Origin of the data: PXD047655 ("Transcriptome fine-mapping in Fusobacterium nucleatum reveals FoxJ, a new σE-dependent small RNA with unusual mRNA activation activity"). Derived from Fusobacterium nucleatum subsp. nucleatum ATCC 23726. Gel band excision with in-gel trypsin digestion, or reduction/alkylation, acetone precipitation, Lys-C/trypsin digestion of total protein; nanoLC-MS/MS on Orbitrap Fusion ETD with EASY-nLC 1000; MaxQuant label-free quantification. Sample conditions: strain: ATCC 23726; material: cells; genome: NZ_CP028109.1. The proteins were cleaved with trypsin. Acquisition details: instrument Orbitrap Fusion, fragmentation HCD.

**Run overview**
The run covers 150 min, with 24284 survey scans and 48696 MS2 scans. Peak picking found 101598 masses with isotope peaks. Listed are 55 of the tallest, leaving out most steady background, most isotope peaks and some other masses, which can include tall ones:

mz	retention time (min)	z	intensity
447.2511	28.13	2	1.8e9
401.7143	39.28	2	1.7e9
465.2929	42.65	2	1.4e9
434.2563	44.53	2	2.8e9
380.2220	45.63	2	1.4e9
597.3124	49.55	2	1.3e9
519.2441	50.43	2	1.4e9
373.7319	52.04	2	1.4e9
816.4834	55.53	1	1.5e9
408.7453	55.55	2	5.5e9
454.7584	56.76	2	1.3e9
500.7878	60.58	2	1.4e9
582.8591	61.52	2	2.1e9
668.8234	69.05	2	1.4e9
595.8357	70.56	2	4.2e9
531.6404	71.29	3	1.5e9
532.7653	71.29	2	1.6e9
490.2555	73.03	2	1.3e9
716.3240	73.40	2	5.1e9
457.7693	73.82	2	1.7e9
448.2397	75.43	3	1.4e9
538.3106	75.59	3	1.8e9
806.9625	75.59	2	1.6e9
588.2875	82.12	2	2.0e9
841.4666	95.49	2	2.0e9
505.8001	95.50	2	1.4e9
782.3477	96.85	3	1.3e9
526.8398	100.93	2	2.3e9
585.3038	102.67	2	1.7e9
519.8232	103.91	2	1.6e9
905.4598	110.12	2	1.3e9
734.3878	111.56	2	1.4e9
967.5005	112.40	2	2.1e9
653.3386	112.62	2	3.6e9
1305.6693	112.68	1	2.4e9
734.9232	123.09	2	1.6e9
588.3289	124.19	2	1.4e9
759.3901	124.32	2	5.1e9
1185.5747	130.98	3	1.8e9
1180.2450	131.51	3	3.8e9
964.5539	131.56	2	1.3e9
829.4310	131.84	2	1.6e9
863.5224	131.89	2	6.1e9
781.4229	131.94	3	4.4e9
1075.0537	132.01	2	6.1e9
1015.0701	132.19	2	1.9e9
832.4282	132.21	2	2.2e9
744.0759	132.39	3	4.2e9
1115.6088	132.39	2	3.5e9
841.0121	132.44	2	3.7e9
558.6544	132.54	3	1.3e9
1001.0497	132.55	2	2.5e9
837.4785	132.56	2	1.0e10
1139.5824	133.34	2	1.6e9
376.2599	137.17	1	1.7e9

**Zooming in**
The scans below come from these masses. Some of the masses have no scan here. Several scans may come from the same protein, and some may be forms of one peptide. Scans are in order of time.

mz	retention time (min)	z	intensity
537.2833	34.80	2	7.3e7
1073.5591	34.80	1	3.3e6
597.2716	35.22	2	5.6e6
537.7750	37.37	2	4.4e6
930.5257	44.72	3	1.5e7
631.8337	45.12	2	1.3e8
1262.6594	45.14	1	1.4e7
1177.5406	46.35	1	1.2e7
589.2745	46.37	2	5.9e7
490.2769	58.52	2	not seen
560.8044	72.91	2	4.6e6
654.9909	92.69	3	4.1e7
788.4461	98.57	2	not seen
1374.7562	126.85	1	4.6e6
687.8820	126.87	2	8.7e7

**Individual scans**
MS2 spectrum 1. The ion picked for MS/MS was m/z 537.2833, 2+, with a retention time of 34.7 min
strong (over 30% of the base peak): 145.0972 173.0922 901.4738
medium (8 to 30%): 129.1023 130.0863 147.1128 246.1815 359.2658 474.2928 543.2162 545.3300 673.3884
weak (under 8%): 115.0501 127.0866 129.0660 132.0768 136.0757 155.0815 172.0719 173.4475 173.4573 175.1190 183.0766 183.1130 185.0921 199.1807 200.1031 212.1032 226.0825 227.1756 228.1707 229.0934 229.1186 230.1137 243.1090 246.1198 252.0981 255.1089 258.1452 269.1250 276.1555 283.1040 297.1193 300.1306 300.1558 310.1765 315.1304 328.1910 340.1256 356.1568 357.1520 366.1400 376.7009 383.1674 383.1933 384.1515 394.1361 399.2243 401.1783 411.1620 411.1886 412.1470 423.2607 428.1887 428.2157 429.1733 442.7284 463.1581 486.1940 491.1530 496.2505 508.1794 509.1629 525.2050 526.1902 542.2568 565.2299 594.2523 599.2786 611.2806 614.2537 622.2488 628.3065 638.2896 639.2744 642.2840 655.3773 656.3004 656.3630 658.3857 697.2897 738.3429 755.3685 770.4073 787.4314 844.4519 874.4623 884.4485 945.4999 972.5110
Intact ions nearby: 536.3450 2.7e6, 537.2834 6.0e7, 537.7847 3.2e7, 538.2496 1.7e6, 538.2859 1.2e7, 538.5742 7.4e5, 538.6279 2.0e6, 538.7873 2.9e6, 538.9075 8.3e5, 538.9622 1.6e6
Sequences that fit: {"TAGGNQADIVK": "confident, 99%"}
Peak assignments: [(115.0501, "int. GG"), (129.0660, "int. AG"), (129.1023, "y1-H2O"), (130.0863, "y1-NH3"), (145.0972, "a2"), (147.1128, "y1"), (155.0815, "b2-H2O"), (172.0719, "int. GN"), (173.0922, "b2"), (200.1031, "int. QA"), (212.1032, "b3-H2O"), (228.1707, "y2-H2O"), (229.0934, "int. GGN"), (229.1186, "int. DI"), (230.1137, "b3"), (243.1090, "int. NQ"), (246.1815, "y2"), (269.1250, "b4-H2O"), (300.1306, "int. GNQ"), (300.1558, "int. ADI"), (315.1304, "int. QAD"), (328.1910, "y6-H2O 2+"), (357.1520, "int. GGNQ"), (359.2658, "y3"), (383.1674, "b5-H2O"), (384.1515, "b5-NH3"), (399.2243, "int. ADIV"), (401.1783, "b5"), (428.2157, "int. QADI"), (429.1733, "int. NQAD"), (442.7284, "y9-NH3 2+"), (474.2928, "y4"), (545.3300, "y5"), (655.3773, "y6-H2O"), (656.3630, "y6-NH3"), (673.3884, "y6"), (697.2897, "b8-H2O"), (770.4073, "y7-NH3"), (787.4314, "y7"), (844.4519, "y8"), (884.4485, "y9-NH3"), (901.4738, "y9"), (972.5110, "y10")]

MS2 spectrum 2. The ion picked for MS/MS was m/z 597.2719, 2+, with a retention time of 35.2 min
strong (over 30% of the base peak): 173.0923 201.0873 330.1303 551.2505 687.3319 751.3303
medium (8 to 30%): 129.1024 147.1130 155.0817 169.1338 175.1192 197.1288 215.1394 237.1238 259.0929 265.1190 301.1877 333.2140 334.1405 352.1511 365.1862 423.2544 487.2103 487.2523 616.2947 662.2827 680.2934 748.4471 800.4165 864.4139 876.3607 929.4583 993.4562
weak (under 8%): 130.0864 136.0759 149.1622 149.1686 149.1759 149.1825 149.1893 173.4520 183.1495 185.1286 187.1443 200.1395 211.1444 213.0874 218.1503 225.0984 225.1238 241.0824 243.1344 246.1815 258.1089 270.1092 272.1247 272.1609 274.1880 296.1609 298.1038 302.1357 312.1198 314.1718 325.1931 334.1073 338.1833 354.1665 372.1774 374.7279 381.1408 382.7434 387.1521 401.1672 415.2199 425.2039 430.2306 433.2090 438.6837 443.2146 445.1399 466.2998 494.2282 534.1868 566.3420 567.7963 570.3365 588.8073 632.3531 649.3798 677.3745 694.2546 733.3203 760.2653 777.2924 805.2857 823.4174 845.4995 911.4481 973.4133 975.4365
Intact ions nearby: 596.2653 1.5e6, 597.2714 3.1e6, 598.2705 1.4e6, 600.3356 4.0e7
Sequences that fit: {"AEELAEGEM[Oxidation]AK": "confident, 99%"}
Peak assignments: [(129.1024, "y1-H2O"), (130.0864, "y1-NH3"), (147.1130, "y1"), (173.0923, "a2"), (185.1286, "int. LA"), (200.1395, "y2-H2O"), (201.0873, "b2"), (215.1394, "int. EL-CO"), (218.1503, "y2"), (225.1238, "int. EL-H2O"), (241.0824, "int. EE-H2O"), (243.1344, "int. EL"), (258.1089, "int. AEG"), (259.0929, "int. EE"), (296.1609, "int. ELA-H2O"), (301.1877, "y3-CH4SO"), (302.1357, "a3"), (312.1198, "b3-H2O"), (314.1718, "int. ELA"), (330.1303, "b3"), (334.1073, "int. GEM[Oxidation]"), (354.1665, "int. EEL-H2O"), (365.1862, "y3"), (372.1774, "int. EEL"), (387.1521, "int. AEGE"), (415.2199, "a4"), (425.2039, "b4-H2O"), (430.2306, "y4-CH4SO"), (443.2146, "b4"), (487.2523, "y5-CH4SO"), (494.2282, "y4"), (551.2505, "y5"), (616.2947, "y6-CH4SO"), (662.2827, "y6-H2O"), (680.2934, "y6"), (687.3319, "y7-CH4SO"), (733.3203, "y7-H2O"), (751.3303, "y7"), (800.4165, "y8-CH4SO"), (864.4139, "y8"), (929.4583, "y9-CH4SO"), (993.4562, "y9")]

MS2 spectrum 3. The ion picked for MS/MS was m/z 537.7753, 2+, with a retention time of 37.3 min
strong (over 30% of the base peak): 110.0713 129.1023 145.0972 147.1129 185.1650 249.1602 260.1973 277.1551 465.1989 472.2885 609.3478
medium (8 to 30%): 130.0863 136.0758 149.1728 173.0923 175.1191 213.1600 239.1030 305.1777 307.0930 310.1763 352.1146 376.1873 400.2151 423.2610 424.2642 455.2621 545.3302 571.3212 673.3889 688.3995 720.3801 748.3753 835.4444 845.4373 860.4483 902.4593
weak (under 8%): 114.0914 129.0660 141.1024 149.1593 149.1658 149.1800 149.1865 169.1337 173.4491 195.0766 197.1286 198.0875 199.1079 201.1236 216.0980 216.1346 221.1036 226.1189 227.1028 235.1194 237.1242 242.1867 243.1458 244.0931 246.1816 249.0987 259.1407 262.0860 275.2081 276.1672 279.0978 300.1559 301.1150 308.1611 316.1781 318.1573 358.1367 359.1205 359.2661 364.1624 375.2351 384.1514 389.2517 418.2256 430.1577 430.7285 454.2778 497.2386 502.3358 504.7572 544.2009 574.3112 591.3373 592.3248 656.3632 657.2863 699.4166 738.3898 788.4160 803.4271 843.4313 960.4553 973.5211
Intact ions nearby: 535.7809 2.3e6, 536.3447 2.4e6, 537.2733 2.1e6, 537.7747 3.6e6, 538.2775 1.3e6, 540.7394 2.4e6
Relative to scan 1, the neutral mass is about 0.98 Da heavier. Shared peaks include scan 1's b2, y1, y2, y3, y5 and y6. Moved by the same mass: that scan's y7 to 788.4160, y8 to 845.4373, y9 to 902.4593.
Sequences that fit: {"TAGGN[Deamidated]QADIVK": "confident, 99%"}
Peak assignments: [(129.1023, "y1-H2O"), (130.0863, "y1-NH3"), (145.0972, "a2"), (147.1129, "y1"), (173.0923, "b2"), (246.1816, "y2"), (359.2661, "y3"), (384.1514, "b5-H2O"), (545.3302, "y5"), (656.3632, "y6-NH3"), (673.3889, "y6"), (788.4160, "y7"), (845.4373, "y8"), (902.4593, "y9")]

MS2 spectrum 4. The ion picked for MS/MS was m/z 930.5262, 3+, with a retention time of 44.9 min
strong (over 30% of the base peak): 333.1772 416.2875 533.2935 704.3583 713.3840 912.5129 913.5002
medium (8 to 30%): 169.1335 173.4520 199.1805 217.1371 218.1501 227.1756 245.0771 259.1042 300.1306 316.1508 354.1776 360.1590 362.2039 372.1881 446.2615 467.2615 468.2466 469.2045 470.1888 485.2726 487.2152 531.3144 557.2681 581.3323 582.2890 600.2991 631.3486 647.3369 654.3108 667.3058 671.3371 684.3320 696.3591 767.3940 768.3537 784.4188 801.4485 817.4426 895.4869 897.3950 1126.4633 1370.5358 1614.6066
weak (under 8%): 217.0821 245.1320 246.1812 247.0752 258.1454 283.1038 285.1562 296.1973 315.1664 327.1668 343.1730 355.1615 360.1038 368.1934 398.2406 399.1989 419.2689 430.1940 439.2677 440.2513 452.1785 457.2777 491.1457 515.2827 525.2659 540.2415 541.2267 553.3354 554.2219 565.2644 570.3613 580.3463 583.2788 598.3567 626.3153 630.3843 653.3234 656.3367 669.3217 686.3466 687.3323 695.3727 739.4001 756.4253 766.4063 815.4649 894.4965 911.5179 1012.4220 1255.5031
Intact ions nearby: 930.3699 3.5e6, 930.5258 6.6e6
Sequences that fit: no reliable match
A peptide near this m/z would explain some peaks: IMDEDENDEGEGYSQK (2+), giving b2 245.1320, b3 360.1590, y3 362.2039, y4 525.2659, y5 582.2890, y7 768.3537, y8 897.3950, y9 1012.4220, y10 1126.4633, y11 1255.5031, y12 1370.5358, y14 1614.6066

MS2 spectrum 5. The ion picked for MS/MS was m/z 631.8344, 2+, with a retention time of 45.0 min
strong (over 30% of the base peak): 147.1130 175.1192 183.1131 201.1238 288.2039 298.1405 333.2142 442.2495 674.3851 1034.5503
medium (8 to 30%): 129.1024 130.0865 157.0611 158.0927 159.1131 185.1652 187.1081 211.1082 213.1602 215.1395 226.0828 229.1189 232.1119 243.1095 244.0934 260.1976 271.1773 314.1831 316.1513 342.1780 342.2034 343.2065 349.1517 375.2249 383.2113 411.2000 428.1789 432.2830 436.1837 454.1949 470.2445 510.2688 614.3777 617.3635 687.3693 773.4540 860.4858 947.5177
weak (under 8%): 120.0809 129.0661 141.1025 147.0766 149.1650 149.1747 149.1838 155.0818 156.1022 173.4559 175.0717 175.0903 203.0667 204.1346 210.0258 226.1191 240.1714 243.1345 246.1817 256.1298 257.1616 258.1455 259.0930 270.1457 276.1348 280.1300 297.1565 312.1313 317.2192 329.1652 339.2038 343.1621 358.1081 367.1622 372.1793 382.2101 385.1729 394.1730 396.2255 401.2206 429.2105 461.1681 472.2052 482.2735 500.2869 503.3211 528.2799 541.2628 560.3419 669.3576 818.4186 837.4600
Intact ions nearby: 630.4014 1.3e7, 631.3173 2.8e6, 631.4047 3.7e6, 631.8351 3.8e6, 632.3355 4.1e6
Sequences that fit: {"EVSSSVGGGAVSVK": "confident, 99%"}
Peak assignments: [(129.0661, "int. GA"), (129.1024, "y1-H2O"), (130.0865, "y1-NH3"), (147.0766, "int. SS-CO"), (147.1130, "y1"), (157.0611, "int. SS-H2O"), (159.1131, "int. VS-CO"), (175.0717, "int. SS"), (187.1081, "int. VS"), (201.1238, "a2"), (211.1082, "b2-H2O"), (229.1189, "b2"), (243.1095, "int. GGGA"), (246.1817, "y2"), (258.1455, "int. AVS"), (298.1405, "b3-H2O"), (316.1513, "b3"), (333.2142, "y3"), (385.1729, "b4-H2O"), (432.2830, "y4"), (472.2052, "b5-H2O"), (503.3211, "y5"), (560.3419, "y6"), (617.3635, "y7"), (674.3851, "y8"), (773.4540, "y9"), (860.4858, "y10"), (947.5177, "y11"), (1034.5503, "y12")]

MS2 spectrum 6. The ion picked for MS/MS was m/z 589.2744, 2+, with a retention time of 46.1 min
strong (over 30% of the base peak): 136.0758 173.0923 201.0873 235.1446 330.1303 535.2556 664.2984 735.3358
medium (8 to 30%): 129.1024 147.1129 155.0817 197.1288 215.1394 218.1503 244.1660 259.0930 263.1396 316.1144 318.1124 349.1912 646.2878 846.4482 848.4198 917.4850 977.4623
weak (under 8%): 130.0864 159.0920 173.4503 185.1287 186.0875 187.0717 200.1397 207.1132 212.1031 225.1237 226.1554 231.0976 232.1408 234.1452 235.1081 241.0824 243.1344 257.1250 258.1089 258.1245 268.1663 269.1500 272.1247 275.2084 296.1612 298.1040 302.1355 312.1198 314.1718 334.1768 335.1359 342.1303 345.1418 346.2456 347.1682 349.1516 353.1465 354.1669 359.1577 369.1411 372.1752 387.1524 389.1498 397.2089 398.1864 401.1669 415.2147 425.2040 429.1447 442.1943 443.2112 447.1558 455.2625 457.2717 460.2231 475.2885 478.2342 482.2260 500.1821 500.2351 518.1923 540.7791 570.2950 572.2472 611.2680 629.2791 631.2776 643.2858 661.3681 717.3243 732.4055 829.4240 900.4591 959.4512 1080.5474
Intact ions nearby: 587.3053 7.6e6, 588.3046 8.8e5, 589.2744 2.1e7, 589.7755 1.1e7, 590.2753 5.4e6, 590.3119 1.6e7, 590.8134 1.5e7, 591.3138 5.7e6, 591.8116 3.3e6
Compared with scan 2, this peptide measures about 15.99 Da lighter. The peaks in common include that scan's b2, b3, b4, y1 and y2. Shifted by that mass: scan 2's y3 to 349.1912, y4 to 478.2342, y5 to 535.2556, y6 to 664.2984, y7 to 735.3358.
Sequences that fit: {"AEELAEGEMAK": "confident, 99%"}
Peak assignments: [(129.1024, "y1-H2O"), (130.0864, "y1-NH3"), (147.1129, "y1"), (173.0923, "a2"), (185.1287, "int. LA"), (187.0717, "int. EG"), (200.1397, "y2-H2O"), (201.0873, "b2"), (215.1394, "int. EL-CO"), (218.1503, "y2"), (225.1237, "int. EL-H2O"), (231.0976, "int. EE-CO"), (241.0824, "int. EE-H2O"), (243.1344, "int. EL"), (258.1089, "int. AEG"), (259.0930, "int. EE"), (296.1612, "int. ELA-H2O"), (298.1040, "int. EGE-H2O"), (302.1355, "a3"), (312.1198, "b3-H2O"), (314.1718, "int. ELA"), (316.1144, "int. EGE"), (318.1124, "int. GEM"), (330.1303, "b3"), (349.1912, "y3"), (354.1669, "int. EEL-H2O"), (372.1752, "int. EEL"), (387.1524, "int. AEGE"), (389.1498, "int. GEMA"), (425.2040, "b4-H2O"), (443.2112, "b4"), (447.1558, "int. EGEM"), (460.2231, "y4-H2O"), (478.2342, "y4"), (535.2556, "y5"), (646.2878, "y6-H2O"), (664.2984, "y6"), (717.3243, "y7-H2O"), (735.3358, "y7"), (848.4198, "y8"), (959.4512, "y9-H2O"), (977.4623, "y9")]

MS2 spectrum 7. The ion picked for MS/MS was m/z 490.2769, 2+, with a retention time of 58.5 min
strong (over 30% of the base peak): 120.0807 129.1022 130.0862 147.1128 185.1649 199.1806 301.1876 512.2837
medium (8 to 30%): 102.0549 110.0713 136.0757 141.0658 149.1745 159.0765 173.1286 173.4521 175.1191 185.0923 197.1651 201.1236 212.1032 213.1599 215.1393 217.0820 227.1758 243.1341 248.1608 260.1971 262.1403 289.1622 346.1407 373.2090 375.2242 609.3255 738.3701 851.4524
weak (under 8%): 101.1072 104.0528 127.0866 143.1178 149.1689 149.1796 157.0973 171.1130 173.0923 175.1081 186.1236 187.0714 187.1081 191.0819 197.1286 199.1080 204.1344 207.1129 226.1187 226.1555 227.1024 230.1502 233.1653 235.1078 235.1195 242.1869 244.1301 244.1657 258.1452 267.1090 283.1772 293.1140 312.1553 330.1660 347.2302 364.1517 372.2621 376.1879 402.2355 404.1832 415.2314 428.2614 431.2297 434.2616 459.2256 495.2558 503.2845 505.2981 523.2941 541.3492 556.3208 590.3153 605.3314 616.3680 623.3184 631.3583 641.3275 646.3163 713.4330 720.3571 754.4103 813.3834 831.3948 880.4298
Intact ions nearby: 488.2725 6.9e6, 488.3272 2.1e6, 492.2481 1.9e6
Sequences that fit: {"KLESFLDK": "fairly confident, 95%", "KIFSEIDK": "doubtful, 5%"}
Peak assignments for the leading candidate: [(101.1072, "a1"), (102.0549, "E immonium"), (120.0807, "F immonium"), (129.1022, "y1-H2O"), (130.0862, "y1-NH3"), (147.1128, "y1"), (242.1869, "b2"), (244.1301, "y2-H2O"), (262.1403, "y2"), (312.1553, "int. LES-H2O"), (330.1660, "int. LES"), (346.1407, "int. ESF-H2O"), (364.1517, "int. ESF"), (375.2242, "y3"), (376.1879, "int. FLD"), (605.3314, "b5"), (609.3255, "y5"), (720.3571, "y6-H2O"), (738.3701, "y6"), (851.4524, "y7")]

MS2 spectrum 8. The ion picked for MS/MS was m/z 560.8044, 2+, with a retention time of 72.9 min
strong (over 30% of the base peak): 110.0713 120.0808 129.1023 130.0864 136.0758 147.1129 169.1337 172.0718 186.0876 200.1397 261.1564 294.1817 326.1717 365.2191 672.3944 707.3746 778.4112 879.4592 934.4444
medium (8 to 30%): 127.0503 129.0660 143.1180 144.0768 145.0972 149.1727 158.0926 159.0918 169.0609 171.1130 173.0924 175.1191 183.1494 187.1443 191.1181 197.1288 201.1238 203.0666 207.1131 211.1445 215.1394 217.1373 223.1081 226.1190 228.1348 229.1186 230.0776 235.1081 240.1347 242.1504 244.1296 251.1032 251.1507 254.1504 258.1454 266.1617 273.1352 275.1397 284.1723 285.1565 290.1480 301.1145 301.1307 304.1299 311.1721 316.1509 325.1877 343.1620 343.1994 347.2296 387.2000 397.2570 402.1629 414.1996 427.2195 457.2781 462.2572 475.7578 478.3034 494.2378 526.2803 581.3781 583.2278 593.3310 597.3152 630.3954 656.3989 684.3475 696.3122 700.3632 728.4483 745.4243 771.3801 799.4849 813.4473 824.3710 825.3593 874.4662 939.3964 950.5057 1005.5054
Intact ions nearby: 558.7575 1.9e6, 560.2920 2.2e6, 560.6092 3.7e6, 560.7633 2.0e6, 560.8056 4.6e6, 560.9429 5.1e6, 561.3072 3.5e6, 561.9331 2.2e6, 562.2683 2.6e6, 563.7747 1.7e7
Sequences that fit: {"AGLTANDIAFK": "confident, 99%"}
Peak assignments: [(120.0808, "F immonium"), (129.0660, "b2"), (129.1023, "y1-H2O"), (130.0864, "y1-NH3"), (147.1129, "y1"), (242.1504, "b3"), (294.1817, "y2"), (301.1145, "int. AND"), (325.1877, "b4-H2O"), (343.1620, "int. NDI"), (343.1994, "b4"), (365.2191, "y3"), (402.1629, "int. TAND"), (414.1996, "int. ANDI"), (478.3034, "y4"), (593.3310, "y5"), (707.3746, "y6"), (778.4112, "y7"), (879.4592, "y8")]
Apparently also in the isolation window: GTYAFAIIHK (2+), giving y2 284.1723, y3 397.2570, y5 581.3781, y6 728.4483, y7 799.4849

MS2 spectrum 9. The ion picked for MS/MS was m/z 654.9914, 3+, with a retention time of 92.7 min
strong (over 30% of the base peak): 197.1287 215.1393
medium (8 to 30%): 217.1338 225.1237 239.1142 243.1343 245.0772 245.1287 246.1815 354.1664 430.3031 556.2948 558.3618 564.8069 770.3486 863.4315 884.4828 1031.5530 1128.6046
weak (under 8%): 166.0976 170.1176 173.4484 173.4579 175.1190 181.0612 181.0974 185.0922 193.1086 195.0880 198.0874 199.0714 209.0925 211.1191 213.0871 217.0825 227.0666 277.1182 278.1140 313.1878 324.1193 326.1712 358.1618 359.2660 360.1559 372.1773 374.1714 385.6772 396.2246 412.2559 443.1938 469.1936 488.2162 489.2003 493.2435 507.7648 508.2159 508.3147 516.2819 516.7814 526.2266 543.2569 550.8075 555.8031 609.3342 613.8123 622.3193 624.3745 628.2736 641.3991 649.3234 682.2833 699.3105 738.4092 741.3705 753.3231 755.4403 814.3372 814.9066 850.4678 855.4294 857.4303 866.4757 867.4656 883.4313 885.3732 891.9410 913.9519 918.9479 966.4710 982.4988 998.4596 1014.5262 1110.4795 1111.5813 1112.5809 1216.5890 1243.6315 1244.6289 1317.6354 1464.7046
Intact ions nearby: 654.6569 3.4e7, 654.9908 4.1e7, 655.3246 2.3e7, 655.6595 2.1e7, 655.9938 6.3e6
Sequences that fit: unknown

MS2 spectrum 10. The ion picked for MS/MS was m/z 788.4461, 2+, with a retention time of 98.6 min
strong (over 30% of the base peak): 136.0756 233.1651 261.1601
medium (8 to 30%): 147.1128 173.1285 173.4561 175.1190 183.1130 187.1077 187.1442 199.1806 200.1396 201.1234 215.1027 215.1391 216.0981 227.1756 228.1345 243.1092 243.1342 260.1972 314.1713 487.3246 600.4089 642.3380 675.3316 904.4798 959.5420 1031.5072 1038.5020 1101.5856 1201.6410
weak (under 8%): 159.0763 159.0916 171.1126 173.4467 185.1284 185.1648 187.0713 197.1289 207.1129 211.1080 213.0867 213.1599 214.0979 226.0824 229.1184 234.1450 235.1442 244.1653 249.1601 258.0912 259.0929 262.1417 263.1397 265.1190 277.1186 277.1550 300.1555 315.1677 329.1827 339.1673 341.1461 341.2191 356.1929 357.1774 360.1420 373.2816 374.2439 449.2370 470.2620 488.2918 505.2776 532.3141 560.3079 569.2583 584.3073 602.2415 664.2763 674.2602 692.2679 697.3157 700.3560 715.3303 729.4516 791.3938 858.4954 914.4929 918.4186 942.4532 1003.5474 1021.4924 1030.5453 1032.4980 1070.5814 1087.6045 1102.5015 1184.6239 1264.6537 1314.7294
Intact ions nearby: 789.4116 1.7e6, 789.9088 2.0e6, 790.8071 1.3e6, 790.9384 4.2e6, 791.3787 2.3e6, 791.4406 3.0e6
Sequences that fit: {"FIINQTEEINLIK via the M+1 peak": "confident, 99%"}
Peak assignments: [(147.1128, "y1"), (233.1651, "a2"), (260.1972, "y2"), (261.1601, "b2"), (339.1673, "int. EIN-H2O"), (341.2191, "int. IIN"), (356.1929, "int. INQ"), (357.1774, "int. EIN"), (360.1420, "int. TEE"), (373.2816, "y3"), (374.2439, "b3"), (470.2620, "int. EINL"), (487.3246, "y4"), (488.2918, "b4"), (600.4089, "y5"), (729.4516, "y6"), (858.4954, "y7"), (959.5420, "y8"), (1070.5814, "y9-NH3"), (1087.6045, "y9"), (1184.6239, "y10-NH3"), (1201.6410, "y10"), (1314.7294, "y11")]

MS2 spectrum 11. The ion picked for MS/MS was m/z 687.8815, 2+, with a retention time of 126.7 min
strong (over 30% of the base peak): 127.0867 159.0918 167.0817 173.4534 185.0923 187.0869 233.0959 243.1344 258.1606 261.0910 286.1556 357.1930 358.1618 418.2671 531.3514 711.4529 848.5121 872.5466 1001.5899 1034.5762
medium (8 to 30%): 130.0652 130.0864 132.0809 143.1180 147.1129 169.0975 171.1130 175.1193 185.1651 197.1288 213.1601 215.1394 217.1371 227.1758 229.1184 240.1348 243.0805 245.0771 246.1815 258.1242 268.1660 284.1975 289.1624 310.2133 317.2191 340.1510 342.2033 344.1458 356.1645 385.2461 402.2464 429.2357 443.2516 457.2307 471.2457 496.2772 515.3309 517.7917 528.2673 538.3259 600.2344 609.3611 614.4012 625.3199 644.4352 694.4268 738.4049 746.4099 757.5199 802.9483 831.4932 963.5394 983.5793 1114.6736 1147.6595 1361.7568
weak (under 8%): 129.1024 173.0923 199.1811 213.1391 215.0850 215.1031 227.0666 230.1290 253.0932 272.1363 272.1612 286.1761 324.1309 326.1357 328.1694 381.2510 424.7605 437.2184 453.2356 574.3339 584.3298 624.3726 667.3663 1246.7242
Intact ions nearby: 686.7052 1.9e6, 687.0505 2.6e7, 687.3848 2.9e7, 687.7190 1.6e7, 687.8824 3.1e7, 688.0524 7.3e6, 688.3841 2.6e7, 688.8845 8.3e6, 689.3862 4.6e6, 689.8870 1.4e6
Sequences that fit: {"EMLEDLILTAVK": "confident, 99%"}
Peak assignments: [(129.1024, "y1-H2O"), (130.0864, "y1-NH3"), (147.1129, "y1"), (233.0959, "a2"), (243.0805, "b2-H2O"), (246.1815, "y2"), (261.0910, "b2"), (268.1660, "int. LTA-H2O"), (272.1612, "int. TAV"), (286.1761, "int. LTA"), (317.2191, "y3"), (340.1510, "int. LED-H2O"), (342.2033, "int. DLI"), (356.1645, "b3-H2O"), (358.1618, "int. LED"), (385.2461, "int. LTAV"), (418.2671, "y4"), (471.2457, "int. LEDL"), (531.3514, "y5"), (600.2344, "b5-H2O"), (644.4352, "y6"), (757.5199, "y7"), (872.5466, "y8"), (983.5793, "y9-H2O"), (1001.5899, "y9"), (1114.6736, "y10")]
Apparently also in the isolation window: VWAVIEDVIADHPVLLNR (3+), giving y1 175.1193, b2 286.1556, y2 289.1624, b3 357.1930, y3 402.2464, y4 515.3309, y5 614.4012, y6 711.4529, y7 848.5121, y8 963.5394, y9 1034.5762, y10 1147.6595, y11 1246.7242, y12 1361.7568

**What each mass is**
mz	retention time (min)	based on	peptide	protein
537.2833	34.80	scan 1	TAGGNQADIVK	Nucleoid-associated protein HMPREF0397_1747 (D5REW2)
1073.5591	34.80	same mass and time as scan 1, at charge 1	TAGGNQADIVK	Nucleoid-associated protein HMPREF0397_1747 (D5REW2)
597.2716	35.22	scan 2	AEELAEGEM[Oxidation]AK	Nucleoid-associated protein HMPREF0397_1747 (D5REW2)
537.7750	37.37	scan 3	TAGGN[Deamidated]QADIVK	Nucleoid-associated protein HMPREF0397_1747 (D5REW2)
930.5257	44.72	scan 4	unknown	-
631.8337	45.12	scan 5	EVSSSVGGGAVSVK	Nucleoid-associated protein HMPREF0397_1747 (D5REW2)
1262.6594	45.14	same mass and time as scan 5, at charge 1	EVSSSVGGGAVSVK	Nucleoid-associated protein HMPREF0397_1747 (D5REW2)
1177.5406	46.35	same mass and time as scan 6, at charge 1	AEELAEGEMAK	Nucleoid-associated protein HMPREF0397_1747 (D5REW2)
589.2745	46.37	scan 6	AEELAEGEMAK	Nucleoid-associated protein HMPREF0397_1747 (D5REW2)
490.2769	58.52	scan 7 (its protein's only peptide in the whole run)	KLESFLDK	Protein-arginine rhamnosyltransferase (D5RBM2) (rests on one peptide)
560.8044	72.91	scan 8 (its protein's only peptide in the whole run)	AGLTANDIAFK	DUF421 domain-containing protein (D5RE41) (rests on one peptide)
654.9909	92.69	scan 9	unknown	-
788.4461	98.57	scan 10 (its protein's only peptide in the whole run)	FIINQTEEINLIK via the M+1 peak	Protein-arginine rhamnosyltransferase (D5RBM2) (rests on one peptide)
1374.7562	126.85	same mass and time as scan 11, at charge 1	EMLEDLILTAVK	Nucleoid-associated protein HMPREF0397_1747 (D5REW2)
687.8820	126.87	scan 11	EMLEDLILTAVK	Nucleoid-associated protein HMPREF0397_1747 (D5REW2)

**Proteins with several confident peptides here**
- Scans 1, 2, 3, 5, 6 and 11: 4 peptides of Nucleoid-associated protein HMPREF0397_1747 (HMPREF0397_1747, D5REW2). These scans cover residues 10-20, 40-53, 78-89 and 95-105 of its 116 residues.
- Scans 7 and 10: 2 peptides of Protein-arginine rhamnosyltransferase (HMPREF0397_0607, D5RBM2). These scans cover residues 40-52 and 279-286 of its 350 residues.